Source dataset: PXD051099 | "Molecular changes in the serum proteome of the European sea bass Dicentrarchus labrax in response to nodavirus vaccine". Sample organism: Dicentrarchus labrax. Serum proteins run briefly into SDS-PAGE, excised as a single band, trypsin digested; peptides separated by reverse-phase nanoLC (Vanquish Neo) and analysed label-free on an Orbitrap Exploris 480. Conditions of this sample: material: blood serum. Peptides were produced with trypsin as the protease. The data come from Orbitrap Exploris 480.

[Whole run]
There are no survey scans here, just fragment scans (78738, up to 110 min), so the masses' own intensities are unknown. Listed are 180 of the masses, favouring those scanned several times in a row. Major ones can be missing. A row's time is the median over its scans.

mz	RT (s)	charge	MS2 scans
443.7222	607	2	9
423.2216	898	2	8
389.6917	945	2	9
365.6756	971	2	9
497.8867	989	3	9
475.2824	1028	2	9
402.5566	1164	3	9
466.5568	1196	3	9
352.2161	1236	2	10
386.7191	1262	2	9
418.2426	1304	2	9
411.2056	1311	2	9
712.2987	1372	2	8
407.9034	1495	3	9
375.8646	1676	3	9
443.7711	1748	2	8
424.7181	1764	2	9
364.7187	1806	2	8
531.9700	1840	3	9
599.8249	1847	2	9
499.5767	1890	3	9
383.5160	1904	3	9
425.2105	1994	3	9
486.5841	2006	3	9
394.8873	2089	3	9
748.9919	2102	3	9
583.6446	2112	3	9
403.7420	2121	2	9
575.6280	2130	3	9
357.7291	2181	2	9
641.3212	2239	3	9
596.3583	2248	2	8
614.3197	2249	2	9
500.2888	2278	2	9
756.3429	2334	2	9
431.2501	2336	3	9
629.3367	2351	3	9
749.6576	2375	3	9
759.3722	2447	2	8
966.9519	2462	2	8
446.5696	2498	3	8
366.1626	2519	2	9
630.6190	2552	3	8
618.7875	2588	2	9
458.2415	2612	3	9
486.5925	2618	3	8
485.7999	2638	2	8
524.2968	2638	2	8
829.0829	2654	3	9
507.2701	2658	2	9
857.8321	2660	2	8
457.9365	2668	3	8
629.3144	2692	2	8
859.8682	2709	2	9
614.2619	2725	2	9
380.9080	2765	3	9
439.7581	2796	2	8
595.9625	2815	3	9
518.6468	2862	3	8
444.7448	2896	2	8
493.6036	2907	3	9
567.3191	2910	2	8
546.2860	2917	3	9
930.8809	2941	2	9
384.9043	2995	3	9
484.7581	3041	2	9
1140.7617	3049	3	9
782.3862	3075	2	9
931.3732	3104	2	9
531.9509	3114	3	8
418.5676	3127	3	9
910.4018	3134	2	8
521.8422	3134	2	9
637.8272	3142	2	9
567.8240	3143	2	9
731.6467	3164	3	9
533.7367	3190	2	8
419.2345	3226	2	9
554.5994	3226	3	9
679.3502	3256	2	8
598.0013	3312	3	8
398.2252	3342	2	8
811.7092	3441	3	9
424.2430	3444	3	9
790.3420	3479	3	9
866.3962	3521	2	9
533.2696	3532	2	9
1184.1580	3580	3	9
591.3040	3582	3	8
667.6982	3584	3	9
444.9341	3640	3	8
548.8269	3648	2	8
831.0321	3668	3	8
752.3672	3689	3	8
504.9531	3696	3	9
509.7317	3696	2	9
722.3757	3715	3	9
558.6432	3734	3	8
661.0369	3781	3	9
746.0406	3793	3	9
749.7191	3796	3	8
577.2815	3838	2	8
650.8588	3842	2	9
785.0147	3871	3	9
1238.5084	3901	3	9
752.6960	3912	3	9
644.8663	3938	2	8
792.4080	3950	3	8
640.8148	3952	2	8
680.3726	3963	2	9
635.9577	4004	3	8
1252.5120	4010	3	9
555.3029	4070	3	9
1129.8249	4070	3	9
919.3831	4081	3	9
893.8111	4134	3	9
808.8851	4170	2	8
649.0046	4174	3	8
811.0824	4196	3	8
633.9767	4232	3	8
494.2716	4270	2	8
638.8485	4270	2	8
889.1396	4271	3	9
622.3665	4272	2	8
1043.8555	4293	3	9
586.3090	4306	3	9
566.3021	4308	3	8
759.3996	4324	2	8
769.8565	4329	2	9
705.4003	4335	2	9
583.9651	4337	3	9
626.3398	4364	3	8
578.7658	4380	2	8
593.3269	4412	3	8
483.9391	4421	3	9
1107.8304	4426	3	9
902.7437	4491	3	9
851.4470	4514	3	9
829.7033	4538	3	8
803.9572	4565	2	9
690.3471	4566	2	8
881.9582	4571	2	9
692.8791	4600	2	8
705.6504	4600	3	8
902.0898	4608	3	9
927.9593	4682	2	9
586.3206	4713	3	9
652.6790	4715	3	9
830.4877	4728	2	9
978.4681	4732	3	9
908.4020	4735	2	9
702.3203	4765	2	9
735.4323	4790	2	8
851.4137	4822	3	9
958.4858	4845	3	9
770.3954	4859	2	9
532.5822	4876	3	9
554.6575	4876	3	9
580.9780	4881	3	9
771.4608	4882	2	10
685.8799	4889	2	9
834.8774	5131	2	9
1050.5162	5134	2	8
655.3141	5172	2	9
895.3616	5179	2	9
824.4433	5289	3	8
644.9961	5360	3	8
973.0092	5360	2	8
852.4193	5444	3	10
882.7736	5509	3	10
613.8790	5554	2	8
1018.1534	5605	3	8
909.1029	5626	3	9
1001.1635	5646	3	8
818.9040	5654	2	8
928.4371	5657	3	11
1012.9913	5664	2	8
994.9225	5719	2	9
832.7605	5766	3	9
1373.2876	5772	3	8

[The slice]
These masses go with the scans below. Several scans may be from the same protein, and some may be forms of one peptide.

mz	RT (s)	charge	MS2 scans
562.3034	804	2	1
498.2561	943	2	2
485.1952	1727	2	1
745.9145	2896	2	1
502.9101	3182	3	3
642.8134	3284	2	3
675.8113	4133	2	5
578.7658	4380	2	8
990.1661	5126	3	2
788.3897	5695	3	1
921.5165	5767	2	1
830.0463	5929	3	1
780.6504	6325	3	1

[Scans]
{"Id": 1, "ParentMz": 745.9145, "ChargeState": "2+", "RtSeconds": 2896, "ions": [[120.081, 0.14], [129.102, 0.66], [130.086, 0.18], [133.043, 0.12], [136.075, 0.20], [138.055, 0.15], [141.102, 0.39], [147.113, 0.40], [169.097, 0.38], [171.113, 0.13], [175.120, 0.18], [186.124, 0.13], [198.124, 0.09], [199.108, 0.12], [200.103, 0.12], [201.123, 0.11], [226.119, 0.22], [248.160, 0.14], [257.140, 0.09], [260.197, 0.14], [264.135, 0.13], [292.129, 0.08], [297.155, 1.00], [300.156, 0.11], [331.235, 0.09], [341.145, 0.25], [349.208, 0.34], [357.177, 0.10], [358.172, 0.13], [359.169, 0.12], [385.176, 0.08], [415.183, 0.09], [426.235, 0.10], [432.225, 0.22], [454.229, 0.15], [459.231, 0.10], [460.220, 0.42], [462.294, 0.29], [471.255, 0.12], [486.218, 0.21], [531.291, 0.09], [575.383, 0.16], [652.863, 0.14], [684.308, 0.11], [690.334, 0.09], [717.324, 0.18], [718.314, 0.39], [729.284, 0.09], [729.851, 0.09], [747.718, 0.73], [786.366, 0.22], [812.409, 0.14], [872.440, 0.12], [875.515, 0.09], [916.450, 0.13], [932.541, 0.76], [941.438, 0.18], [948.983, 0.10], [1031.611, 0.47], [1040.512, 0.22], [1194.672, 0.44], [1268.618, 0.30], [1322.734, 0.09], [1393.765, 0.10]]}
Peak assignments:
y1 +K	147.113
y2 +T	248.160
y3 +T	349.208
y4 +I	462.294
y8	875.515
y9 +G	932.541
y10 +V	1031.611
y11 +Y	1194.672
y12 +Q	1322.734
y13 +A	1393.765
b2 +PA	169.097
b3 +Q	297.155
b4 +Y	460.220
b9	916.450
y1-H2O	129.102
y1-NH3	130.086
y12-H2O 2+	652.863
a2	141.102
a4	432.225
int AQ	200.103
int QY-CO	264.135
int QY	292.129
int VGSN	358.172
immonium Y	136.075
Candidate sequences:
#1 PAQYVGSNVIITTK, 0.99
Protein: Sushi domain-containing protein (A0A8C4NRY6)

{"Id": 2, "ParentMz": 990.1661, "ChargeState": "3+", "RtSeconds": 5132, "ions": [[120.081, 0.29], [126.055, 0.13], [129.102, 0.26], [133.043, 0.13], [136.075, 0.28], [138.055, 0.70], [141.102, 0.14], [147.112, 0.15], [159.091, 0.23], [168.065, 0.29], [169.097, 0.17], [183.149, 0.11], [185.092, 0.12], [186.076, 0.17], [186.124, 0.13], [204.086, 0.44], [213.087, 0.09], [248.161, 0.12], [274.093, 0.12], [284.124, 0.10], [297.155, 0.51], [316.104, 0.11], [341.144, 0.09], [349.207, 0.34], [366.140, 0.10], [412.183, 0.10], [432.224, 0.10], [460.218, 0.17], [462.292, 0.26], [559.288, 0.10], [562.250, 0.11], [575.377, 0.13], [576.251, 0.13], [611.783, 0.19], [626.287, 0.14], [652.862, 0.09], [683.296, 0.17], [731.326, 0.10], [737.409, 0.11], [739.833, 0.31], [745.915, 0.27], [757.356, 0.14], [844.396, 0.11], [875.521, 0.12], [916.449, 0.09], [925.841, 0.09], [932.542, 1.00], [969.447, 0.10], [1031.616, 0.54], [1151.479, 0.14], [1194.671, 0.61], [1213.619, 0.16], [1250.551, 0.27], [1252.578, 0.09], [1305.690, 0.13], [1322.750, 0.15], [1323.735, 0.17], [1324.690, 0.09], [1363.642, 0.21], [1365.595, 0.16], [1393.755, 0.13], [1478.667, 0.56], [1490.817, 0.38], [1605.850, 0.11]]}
Relative to scan 1, this peptide measures about 1477.66 Da heavier. Shared peaks include that scan's y3, y4, y8, y9, y10, y11, y12 and y13.
Peak assignments:
y1 +K	147.112
y2 +T	248.161
y3 +T	349.207
y4 +I	462.292
y5 +I	575.377
y8 +SNV	875.521
y9 +G	932.542
y10 +V	1031.616
y11 +Y	1194.671
y12 +Q	1322.750
y13 +A	1393.755
y14 +P	1490.817
y14 2+	745.915
y15 +D	1605.850
b6	757.356
b7 +S	844.396
b9 +FC(+57.02)	1151.479
b9 2+	576.251
b10 +V	1250.551
b11 +L	1363.642
b12 +D	1478.667
b12 2+	739.833
b16 2+	969.447
y1-H2O	129.102
y12-NH3	1305.690
y12-H2O 2+	652.862
y14-NH3 2+	737.409
b12-NH3 2+	731.326
a2	183.149
int PA-CO	141.102
int PA	169.097
int DP-CO	185.092
int DP	213.087
int DPA	284.124
int PAQ	297.155
int DPAQ	412.183
int PAQY	460.218
int PAQYV	559.288
immonium F	120.081
immonium C(cam)	133.043
immonium Y	136.075
Candidate sequences:
#1 LPEC(+57.02)KESFC(+57.02)VLDPAQYVGSNVIITTK, 0.99
Protein: Sushi domain-containing protein (A0A8C4NRY6)

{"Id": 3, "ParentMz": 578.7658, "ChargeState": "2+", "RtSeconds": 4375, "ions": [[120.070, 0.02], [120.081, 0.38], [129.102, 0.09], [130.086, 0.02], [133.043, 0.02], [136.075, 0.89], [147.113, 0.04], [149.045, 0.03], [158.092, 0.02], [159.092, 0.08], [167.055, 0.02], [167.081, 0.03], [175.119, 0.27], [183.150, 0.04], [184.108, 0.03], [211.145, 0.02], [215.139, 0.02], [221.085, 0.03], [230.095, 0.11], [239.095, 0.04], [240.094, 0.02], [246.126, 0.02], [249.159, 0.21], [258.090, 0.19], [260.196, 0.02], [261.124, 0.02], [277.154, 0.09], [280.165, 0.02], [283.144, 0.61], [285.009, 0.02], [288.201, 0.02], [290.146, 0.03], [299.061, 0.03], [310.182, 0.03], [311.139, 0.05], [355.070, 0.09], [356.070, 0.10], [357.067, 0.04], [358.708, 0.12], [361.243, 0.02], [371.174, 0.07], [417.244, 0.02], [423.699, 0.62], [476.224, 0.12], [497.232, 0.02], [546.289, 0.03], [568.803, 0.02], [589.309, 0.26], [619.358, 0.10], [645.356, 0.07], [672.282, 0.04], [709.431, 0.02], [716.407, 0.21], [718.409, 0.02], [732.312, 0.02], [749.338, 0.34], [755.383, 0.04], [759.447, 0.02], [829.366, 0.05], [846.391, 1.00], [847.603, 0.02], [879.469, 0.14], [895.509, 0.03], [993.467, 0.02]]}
Peak assignments:
y1 +R	175.119
y2 +D	290.146
y3 +W	476.224
y4 +I	589.309
y5 +C(+57.02)	749.338
y6 +P	846.391
y6 2+	423.699
y7 +F	993.467
y7 2+	497.232
b2 +YF	311.139
y1-NH3	158.092
y5-NH3	732.312
y6-NH3	829.366
a2	283.144
int PC(+57.02)-CO	230.095
int PC(+57.02)	258.090
int PC(+57.02)I	371.174
int PC(+57.02)IWD	672.282
immonium F	120.081
immonium C(cam)	133.043
immonium Y	136.075
immonium W	159.092
Candidate sequences:
#1 YFPC(+57.02)IWDR, 0.99
Protein: Sushi domain-containing protein (A0A8C4NRY6)

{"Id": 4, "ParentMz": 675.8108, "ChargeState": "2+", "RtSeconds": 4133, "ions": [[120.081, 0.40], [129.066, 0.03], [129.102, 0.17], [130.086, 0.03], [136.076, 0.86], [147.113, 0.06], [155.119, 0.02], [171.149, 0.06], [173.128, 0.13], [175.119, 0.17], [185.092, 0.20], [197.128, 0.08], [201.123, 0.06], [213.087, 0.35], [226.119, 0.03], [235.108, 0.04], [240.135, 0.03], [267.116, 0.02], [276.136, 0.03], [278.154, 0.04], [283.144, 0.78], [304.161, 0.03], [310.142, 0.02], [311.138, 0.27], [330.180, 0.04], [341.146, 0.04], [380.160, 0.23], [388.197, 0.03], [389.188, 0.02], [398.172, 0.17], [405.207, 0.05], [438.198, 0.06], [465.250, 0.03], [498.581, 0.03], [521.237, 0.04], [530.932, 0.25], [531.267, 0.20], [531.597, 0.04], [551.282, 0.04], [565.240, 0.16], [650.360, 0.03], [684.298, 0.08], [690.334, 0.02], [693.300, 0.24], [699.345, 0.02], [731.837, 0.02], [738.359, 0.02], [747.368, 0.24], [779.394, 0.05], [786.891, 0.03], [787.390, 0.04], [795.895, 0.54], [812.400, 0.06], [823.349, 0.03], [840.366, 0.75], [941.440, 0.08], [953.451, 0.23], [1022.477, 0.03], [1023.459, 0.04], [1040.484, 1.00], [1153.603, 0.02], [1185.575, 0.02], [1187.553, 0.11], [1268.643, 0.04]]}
Peak assignments:
y1 +R	175.119
y2 +E	304.161
y3 +T	405.207
y4 +C(+57.02)	565.240
y5 +Q	693.300
y6 +F	840.366
y7 +I	953.451
y8 +S	1040.484
y9 +F	1187.553
b2 +YF	311.138
b3 +S	398.172
y6-NH3	823.349
y8-H2O	1022.477
y8-NH3	1023.459
b3-H2O	380.160
a2	283.144
int SI-CO	173.128
int SI	201.123
int FS	235.108
int FQ	276.136
immonium F	120.081
immonium Y	136.076
Candidate sequences:
#1 YFSIFQC(+57.02)TER, 0.99
Protein: Sushi domain-containing protein (A0A8C4NRY6)

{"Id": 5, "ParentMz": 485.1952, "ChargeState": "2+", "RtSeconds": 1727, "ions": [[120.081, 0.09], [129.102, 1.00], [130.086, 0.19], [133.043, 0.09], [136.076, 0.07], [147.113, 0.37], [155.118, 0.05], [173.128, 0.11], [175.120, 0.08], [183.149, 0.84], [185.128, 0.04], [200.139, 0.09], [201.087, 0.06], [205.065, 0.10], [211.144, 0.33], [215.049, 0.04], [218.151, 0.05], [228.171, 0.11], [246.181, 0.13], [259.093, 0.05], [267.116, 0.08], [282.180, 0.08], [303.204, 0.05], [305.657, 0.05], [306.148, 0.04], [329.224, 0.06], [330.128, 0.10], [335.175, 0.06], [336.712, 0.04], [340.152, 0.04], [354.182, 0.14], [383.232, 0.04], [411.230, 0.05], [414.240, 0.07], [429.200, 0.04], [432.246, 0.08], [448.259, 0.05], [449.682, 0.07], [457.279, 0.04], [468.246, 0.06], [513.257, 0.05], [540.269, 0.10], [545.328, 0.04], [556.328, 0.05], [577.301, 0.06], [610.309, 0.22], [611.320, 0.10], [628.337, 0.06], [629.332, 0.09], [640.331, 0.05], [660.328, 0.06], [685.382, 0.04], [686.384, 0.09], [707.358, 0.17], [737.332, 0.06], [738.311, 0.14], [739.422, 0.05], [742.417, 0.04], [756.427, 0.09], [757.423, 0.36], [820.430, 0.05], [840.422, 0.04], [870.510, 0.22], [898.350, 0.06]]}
Peak assignments: nothing assigned
Candidate sequences: none found

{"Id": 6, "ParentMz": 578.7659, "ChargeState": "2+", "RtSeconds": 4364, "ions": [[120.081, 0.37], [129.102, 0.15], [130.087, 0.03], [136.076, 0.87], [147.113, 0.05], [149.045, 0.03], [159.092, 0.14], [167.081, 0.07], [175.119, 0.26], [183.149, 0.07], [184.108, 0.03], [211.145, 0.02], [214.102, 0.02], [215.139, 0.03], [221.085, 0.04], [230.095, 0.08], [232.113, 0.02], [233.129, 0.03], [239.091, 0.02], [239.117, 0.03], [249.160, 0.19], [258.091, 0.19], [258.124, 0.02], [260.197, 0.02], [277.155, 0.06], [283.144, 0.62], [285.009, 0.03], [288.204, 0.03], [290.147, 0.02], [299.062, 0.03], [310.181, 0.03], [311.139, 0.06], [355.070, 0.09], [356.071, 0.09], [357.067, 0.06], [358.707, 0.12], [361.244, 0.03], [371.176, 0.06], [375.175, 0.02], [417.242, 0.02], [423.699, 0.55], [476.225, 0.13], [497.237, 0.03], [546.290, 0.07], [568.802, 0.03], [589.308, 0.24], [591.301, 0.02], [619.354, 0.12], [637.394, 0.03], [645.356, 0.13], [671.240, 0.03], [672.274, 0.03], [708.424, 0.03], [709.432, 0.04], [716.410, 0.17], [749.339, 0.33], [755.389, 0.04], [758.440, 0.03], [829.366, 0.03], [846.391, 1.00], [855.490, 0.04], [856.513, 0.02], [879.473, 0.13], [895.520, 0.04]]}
The same precursor as scan 3 and at about the same time. The peaks in common include that scan's y1, y2, y3, y4, y5, y6, y6 2+ and y7 2+.
Peak assignments:
y1 +R	175.119
y2 +D	290.147
y3 +W	476.225
y4 +I	589.308
y5 +C(+57.02)	749.339
y5 2+	375.175
y6 +P	846.391
y6 2+	423.699
y7 2+ +F	497.237
b2 +YF	311.139
y6-NH3	829.366
a2	283.144
int PC(+57.02)-CO	230.095
int PC(+57.02)	258.091
int PC(+57.02)I	371.176
immonium F	120.081
immonium Y	136.076
immonium W	159.092
Candidate sequences:
#1 YFPC(+57.02)IWDR, 0.99
Protein: Sushi domain-containing protein (A0A8C4NRY6)

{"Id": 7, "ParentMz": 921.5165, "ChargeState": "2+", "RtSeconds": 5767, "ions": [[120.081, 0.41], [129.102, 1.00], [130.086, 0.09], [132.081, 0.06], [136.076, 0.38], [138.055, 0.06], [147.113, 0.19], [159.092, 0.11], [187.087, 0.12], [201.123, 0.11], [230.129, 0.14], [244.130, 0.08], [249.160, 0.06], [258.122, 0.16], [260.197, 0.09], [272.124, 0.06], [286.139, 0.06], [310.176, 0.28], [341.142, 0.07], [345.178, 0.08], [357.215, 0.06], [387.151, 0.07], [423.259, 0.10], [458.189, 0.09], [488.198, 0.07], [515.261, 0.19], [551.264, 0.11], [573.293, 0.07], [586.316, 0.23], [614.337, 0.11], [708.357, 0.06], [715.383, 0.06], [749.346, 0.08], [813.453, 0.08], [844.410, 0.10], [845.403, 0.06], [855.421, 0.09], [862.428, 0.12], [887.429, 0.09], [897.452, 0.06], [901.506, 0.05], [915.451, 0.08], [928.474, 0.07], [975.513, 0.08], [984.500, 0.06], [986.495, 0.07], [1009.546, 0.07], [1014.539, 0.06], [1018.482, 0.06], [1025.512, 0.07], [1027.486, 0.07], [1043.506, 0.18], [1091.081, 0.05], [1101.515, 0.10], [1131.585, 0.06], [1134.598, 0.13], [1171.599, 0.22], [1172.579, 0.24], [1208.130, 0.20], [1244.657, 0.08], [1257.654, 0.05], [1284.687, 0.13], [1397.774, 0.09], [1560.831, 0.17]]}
Peak assignments: nothing assigned
Candidate sequences: no peptide assigned

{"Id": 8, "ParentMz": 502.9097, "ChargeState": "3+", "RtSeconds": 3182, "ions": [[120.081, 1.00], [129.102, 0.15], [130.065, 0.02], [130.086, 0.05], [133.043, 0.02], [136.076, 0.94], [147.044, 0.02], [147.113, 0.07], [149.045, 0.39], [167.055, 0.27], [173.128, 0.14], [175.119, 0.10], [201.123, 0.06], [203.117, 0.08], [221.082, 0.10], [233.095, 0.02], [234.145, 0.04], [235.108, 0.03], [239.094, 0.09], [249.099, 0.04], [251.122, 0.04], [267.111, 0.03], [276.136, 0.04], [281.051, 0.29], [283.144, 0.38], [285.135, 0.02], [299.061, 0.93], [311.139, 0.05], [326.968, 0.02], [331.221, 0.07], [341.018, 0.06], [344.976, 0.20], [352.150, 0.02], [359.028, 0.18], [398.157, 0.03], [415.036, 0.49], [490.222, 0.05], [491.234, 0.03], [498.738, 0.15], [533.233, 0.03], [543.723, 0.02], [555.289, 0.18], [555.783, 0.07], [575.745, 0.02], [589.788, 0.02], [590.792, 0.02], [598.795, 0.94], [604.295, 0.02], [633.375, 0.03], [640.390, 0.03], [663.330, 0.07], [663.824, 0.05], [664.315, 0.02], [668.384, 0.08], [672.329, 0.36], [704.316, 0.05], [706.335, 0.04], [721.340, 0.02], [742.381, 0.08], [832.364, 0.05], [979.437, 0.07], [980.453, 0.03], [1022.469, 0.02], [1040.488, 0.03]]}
Compared with scan 4, this peptide measures about 156.10 Da heavier. Shared peaks include that scan's b2 and y1. Moved by the same mass: scan 4's y4 to 721.340 (y5 here).
Peak assignments:
y1 +R	175.119
y2 +R	331.221
y5 +C(+57.02)TE	721.340
y7 2+ +FQ	498.738
y9 2+ +SI	598.795
y10 2+ +F	672.329
b2 +YF	311.139
y5-NH3	704.316
y7-NH3	979.437
y7-NH3 2+	490.222
y9-H2O 2+	589.788
y10-H2O 2+	663.330
a2	283.144
int SI-CO	173.128
int SI	201.123
int FS	235.108
int FQ	276.136
immonium F	120.081
immonium C(cam)	133.043
immonium Y	136.076
Candidate sequences:
#1 YFSIFQC(+57.02)TERR, 0.99
Protein: Sushi domain-containing protein (A0A8C4NRY6)

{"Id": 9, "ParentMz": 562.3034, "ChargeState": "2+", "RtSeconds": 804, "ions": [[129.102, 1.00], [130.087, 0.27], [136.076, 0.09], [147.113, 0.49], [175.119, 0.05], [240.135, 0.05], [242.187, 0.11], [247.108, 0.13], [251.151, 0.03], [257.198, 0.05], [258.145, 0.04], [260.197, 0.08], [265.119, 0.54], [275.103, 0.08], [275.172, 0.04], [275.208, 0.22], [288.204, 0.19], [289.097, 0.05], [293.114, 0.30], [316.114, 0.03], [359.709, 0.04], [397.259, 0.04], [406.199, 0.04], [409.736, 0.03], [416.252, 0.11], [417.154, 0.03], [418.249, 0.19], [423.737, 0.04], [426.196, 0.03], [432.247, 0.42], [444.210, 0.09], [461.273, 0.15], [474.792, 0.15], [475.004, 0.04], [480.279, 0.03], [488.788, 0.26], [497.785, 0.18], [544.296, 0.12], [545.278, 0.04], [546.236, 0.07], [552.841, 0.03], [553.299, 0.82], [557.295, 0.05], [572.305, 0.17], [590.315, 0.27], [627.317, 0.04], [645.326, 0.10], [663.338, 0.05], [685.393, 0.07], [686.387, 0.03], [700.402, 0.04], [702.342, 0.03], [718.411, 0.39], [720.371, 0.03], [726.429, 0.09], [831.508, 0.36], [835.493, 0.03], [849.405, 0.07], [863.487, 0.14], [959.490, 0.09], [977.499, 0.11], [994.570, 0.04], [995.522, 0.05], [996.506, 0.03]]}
Peak assignments:
y1 +K	147.113
y2 +K	275.208
y4 +GE	461.273
y5 +E	590.315
y6 +K	718.411
y6 2+	359.709
y7 +L	831.508
y7 2+	416.252
y8 +Y	994.570
y8 2+	497.785
b2 +EY	293.114
b3 +L	406.199
b5 +KE	663.338
b7 +GE	849.405
b8 +K	977.499
y1-H2O	129.102
y1-NH3	130.087
y2-H2O	257.198
y5-H2O	572.305
y6-H2O	700.402
b2-H2O	275.103
b5-H2O	645.326
b6-H2O	702.342
b8-H2O	959.490
a2	265.119
parent-H2O 2+	553.299
int KE-H2O	240.135
int LK	242.187
int KE	258.145
int EGE	316.114
int KEGE	444.210
immonium Y	136.076
Candidate sequences:
#1 EYLKEGEKK, 0.99
Protein: Sushi domain-containing protein (A0A8C4NRY6)

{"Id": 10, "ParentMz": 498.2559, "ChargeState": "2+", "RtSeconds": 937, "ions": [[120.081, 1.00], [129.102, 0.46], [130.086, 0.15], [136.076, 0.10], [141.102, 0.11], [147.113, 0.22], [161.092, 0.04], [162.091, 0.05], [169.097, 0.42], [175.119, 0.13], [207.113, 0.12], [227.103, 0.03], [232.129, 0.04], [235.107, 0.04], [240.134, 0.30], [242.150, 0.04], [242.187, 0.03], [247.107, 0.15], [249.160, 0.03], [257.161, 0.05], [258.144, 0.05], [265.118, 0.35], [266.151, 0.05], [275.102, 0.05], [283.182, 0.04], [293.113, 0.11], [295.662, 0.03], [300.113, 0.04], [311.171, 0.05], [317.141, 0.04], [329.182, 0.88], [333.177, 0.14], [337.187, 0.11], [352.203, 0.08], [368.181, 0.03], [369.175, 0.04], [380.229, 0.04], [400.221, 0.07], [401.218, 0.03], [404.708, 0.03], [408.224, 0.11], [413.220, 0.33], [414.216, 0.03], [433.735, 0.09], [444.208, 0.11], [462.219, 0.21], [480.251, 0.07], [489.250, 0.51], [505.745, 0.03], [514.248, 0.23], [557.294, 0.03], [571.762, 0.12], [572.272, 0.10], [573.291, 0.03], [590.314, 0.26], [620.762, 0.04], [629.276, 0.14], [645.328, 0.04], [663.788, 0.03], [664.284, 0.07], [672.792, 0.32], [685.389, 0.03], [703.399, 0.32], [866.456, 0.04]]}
Against scan 9, the neutral mass is about 128.10 Da lighter. The peaks in common include that scan's b2 and y1. Shifted by that mass, divided by the ion's charge: scan 9's y4 to 333.177 (y3 here), y5 to 462.219 (y4 here), y6 to 590.314 (y5 here), y6 2+ to 295.662 (y5 2+ here), y7 to 703.399 (y6 here).
Peak assignments:
y1 +K	147.113
y3 +GE	333.177
y4 +E	462.219
y5 +K	590.314
y5 2+	295.662
y6 +L	703.399
y6 2+	352.203
y7 +Y	866.456
y7 2+	433.735
b2 +EY	293.113
y1-H2O	129.102
y1-NH3	130.086
y2-H2O	258.144
y4-H2O	444.208
y5-NH3	573.291
y6-H2O	685.389
b2-H2O	275.102
b5-H2O	645.328
a2	265.118
parent-H2O 2+	489.250
immonium Y	136.076
Candidate sequences:
#1 EYLKEGEK, 0.99
Protein: Sushi domain-containing protein (A0A8C4NRY6)

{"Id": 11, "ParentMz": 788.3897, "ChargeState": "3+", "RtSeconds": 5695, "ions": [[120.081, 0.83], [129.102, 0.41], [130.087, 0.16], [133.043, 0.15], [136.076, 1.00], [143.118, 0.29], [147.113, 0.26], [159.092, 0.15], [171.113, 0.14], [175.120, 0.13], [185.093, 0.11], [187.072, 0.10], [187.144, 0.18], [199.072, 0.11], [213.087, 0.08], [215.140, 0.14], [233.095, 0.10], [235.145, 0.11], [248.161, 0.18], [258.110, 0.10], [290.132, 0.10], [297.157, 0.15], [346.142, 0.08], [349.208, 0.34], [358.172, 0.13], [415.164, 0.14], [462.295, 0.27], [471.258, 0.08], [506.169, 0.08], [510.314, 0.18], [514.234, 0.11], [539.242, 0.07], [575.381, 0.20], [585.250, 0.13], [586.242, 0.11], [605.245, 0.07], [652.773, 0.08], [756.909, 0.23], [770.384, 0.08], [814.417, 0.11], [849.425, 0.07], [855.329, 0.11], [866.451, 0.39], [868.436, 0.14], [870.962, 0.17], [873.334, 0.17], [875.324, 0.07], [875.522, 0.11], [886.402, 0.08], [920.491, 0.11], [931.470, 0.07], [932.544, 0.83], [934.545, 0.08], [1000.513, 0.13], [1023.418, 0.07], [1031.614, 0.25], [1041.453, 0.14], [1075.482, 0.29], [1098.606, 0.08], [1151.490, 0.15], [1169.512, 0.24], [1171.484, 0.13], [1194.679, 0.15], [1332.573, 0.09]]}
Relative to scan 2, the neutral mass is about 605.33 Da lighter. Recurring here: that scan's y2, y3, y4, y5, y8, y9, y10 and y11. Shifted by that mass: that scan's b12 to 873.334 (b7 here).
Peak assignments:
y1 +K	147.113
y2 +T	248.161
y3 +T	349.208
y4 +I	462.295
y5 +I	575.381
y8 +SNV	875.522
y9 +G	932.544
y10 +V	1031.614
y11 +Y	1194.679
y15 2+	814.417
y16 2+ +L	870.962
y17 2+ +V	920.491
y18 2+ +C(+57.02)	1000.513
b7	873.334
b10 +PAQ	1169.512
b11 +Y	1332.573
y1-H2O	129.102
y1-NH3	130.087
b2-H2O	199.072
b3-H2O	346.142
b4-H2O	506.169
b5-H2O	605.245
b7-H2O	855.329
b9-H2O	1023.418
b10-H2O	1151.490
int IT-CO	187.144
int IT	215.140
int PAQ	297.157
int VGSN	358.172
immonium F	120.081
immonium C(cam)	133.043
immonium Y	136.076
Candidate sequences:
#1 ESFC(+57.02)VLDPAQYVGSNVIITTK plus a sodium ion in place of a proton (+21.982 Da), site not determined, 0.90
Protein: Sushi domain-containing protein (A0A8C4NRY6)

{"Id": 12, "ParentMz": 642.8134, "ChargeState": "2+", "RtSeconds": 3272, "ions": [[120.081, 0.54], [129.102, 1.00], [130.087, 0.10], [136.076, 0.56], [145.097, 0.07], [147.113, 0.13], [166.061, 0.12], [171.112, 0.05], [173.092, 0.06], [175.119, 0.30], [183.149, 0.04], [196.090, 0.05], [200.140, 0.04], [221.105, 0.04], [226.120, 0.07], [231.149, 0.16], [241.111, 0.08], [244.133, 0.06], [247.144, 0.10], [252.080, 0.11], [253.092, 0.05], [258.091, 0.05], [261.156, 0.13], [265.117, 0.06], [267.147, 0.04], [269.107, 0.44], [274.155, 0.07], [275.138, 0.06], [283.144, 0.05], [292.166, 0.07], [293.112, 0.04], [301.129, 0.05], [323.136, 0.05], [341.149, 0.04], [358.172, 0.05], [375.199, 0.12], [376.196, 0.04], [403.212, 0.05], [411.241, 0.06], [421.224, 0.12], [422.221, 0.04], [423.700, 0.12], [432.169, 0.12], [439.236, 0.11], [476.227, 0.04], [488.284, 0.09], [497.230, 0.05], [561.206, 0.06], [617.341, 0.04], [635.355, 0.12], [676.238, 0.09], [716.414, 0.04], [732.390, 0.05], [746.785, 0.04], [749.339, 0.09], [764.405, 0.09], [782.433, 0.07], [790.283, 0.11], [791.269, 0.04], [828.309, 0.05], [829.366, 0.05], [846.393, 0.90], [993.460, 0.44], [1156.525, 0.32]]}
Against scan 6, this peptide measures about 128.10 Da heavier. Shared peaks include that scan's y1, y3, y5, y6, y6 2+ and y7 2+. Shifted by that mass: scan 6's b2 to 439.236 (b3 here).
Peak assignments:
y1 +R	175.119
y3 +WD	476.227
y5 +C(+57.02)I	749.339
y6 +P	846.393
y6 2+	423.700
y7 +F	993.460
y7 2+	497.230
y8 +Y	1156.525
b2 +KY	292.166
b3 +F	439.236
y6-NH3	829.366
b2-H2O	274.155
b2-NH3	275.138
b3-H2O	421.224
a3	411.241
int PC(+57.02)	258.091
immonium F	120.081
immonium Y	136.076
Candidate sequences:
#1 KYFPC(+57.02)IWDR, 0.99
Protein: Sushi domain-containing protein (A0A8C4NRY6)

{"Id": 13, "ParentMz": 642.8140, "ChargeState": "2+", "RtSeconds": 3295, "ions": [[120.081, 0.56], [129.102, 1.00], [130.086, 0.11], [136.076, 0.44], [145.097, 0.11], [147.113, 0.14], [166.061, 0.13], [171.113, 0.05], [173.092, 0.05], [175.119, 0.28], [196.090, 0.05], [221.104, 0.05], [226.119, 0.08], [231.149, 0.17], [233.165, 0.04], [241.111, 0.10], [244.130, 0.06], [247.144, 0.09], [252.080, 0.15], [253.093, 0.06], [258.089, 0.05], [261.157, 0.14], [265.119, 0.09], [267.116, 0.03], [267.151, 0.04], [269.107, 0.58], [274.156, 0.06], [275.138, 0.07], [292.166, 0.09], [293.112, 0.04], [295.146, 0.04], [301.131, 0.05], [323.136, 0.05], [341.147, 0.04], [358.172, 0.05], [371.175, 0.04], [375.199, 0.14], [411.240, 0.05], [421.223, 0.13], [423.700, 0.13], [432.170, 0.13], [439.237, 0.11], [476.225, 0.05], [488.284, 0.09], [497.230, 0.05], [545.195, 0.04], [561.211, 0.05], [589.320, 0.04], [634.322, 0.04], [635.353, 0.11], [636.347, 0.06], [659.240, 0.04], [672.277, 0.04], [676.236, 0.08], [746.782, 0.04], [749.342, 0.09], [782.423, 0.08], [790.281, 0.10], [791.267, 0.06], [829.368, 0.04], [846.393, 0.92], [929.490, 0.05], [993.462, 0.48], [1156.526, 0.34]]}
Same precursor as scan 12 and at about the same time. The peaks in common include scan 12's y1, y3, y5, y6, y6 2+, y7, y7 2+ and y8.
Peak assignments:
y1 +R	175.119
y3 +WD	476.225
y5 +C(+57.02)I	749.342
y6 +P	846.393
y6 2+	423.700
y7 +F	993.462
y7 2+	497.230
y8 +Y	1156.526
b2 +KY	292.166
b3 +F	439.237
y6-NH3	829.368
b2-H2O	274.156
b2-NH3	275.138
b3-H2O	421.223
a3	411.240
int PC(+57.02)	258.089
int PC(+57.02)I	371.175
int PC(+57.02)IWD	672.277
immonium F	120.081
immonium Y	136.076
Candidate sequences:
#1 KYFPC(+57.02)IWDR, 0.99
Protein: Sushi domain-containing protein (A0A8C4NRY6)

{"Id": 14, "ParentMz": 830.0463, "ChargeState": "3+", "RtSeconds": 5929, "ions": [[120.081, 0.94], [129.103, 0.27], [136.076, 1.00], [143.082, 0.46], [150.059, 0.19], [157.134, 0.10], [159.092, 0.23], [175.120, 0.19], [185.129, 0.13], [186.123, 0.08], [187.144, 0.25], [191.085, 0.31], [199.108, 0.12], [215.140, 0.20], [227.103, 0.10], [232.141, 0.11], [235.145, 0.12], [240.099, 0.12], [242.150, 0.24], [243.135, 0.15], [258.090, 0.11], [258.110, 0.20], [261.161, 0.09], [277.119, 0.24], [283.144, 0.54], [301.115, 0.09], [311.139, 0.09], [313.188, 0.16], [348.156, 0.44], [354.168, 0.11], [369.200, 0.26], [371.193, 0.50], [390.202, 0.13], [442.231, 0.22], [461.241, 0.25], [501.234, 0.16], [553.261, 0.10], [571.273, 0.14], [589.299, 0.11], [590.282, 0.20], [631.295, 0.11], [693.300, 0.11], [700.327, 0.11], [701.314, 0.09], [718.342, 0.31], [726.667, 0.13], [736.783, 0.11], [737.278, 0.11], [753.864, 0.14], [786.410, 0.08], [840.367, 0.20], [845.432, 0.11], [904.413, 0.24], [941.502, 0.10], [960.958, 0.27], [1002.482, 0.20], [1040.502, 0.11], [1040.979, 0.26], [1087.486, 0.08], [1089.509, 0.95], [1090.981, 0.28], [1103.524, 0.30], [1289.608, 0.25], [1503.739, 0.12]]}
Relative to scan 4, the neutral mass is about 1137.51 Da heavier. Recurring here: that scan's b2, y1, y5, y6 and y8.
Peak assignments:
y1 +R	175.120
y5	693.300
y6 +F	840.367
y8 +SI	1040.502
y11 2+ +RYF	753.864
y13 2+ +WD	904.413
y14 2+ +I	960.958
y15 2+ +C(+57.02)	1040.979
y16 2+ +P	1089.509
y16 3+	726.667
b2 +YF	311.139
a2	283.144
immonium F	120.081
immonium Y	136.076
immonium W	159.092
Candidate sequences:
#1 YFPC(+57.02)IWDRYFSIFQC(+57.02)TER, 0.99
Protein: Sushi domain-containing protein (A0A8C4NRY6)

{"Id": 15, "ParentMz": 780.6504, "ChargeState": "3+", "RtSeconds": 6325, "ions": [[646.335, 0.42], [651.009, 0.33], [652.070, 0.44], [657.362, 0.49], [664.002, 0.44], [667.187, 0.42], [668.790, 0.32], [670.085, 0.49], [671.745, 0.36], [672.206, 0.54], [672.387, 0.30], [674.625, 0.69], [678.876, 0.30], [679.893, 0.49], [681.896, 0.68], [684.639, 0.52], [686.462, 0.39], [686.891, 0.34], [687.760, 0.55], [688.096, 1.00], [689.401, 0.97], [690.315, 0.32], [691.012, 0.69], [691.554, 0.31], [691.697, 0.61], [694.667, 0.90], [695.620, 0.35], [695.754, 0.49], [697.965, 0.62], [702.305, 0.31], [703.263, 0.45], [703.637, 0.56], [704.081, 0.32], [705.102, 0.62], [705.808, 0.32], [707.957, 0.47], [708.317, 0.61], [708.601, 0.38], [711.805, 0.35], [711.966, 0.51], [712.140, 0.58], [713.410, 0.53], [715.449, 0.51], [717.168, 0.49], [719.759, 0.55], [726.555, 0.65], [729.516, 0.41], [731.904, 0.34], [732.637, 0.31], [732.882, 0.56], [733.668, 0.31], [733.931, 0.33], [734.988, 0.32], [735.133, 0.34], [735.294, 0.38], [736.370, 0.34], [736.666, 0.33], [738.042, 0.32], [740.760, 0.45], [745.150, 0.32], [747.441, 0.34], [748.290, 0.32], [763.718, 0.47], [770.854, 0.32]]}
Peak assignments: nothing assigned
Candidate sequences: unassigned

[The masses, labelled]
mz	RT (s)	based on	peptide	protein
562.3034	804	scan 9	EYLKEGEKK	Sushi domain-containing protein (A0A8C4NRY6)
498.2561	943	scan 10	EYLKEGEK	Sushi domain-containing protein (A0A8C4NRY6)
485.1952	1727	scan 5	not assigned	-
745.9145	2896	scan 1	PAQYVGSNVIITTK	Sushi domain-containing protein (A0A8C4NRY6)
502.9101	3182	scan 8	YFSIFQC(+57.02)TERR	Sushi domain-containing protein (A0A8C4NRY6)
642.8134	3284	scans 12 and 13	KYFPC(+57.02)IWDR	Sushi domain-containing protein (A0A8C4NRY6)
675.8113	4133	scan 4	YFSIFQC(+57.02)TER	Sushi domain-containing protein (A0A8C4NRY6)
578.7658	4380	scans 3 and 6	YFPC(+57.02)IWDR	Sushi domain-containing protein (A0A8C4NRY6)
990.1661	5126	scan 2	LPEC(+57.02)KESFC(+57.02)VLDPAQYVGSNVIITTK	Sushi domain-containing protein (A0A8C4NRY6)
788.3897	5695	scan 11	ESFC(+57.02)VLDPAQYVGSNVIITTK with a sodium ion in place of a proton (+21.982 Da); the site is not settled	Sushi domain-containing protein (A0A8C4NRY6)
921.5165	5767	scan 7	not assigned	-
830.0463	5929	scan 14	YFPC(+57.02)IWDRYFSIFQC(+57.02)TER	Sushi domain-containing protein (A0A8C4NRY6)
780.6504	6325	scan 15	not assigned	-

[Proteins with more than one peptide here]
- Scans 1, 2, 3, 4, 6, 8, 9, 10, 11, 12, 13 and 14: 10 peptides of Sushi domain-containing protein (A0A8C4NRY6). These scans cover residues 168-221 of its 236 residues.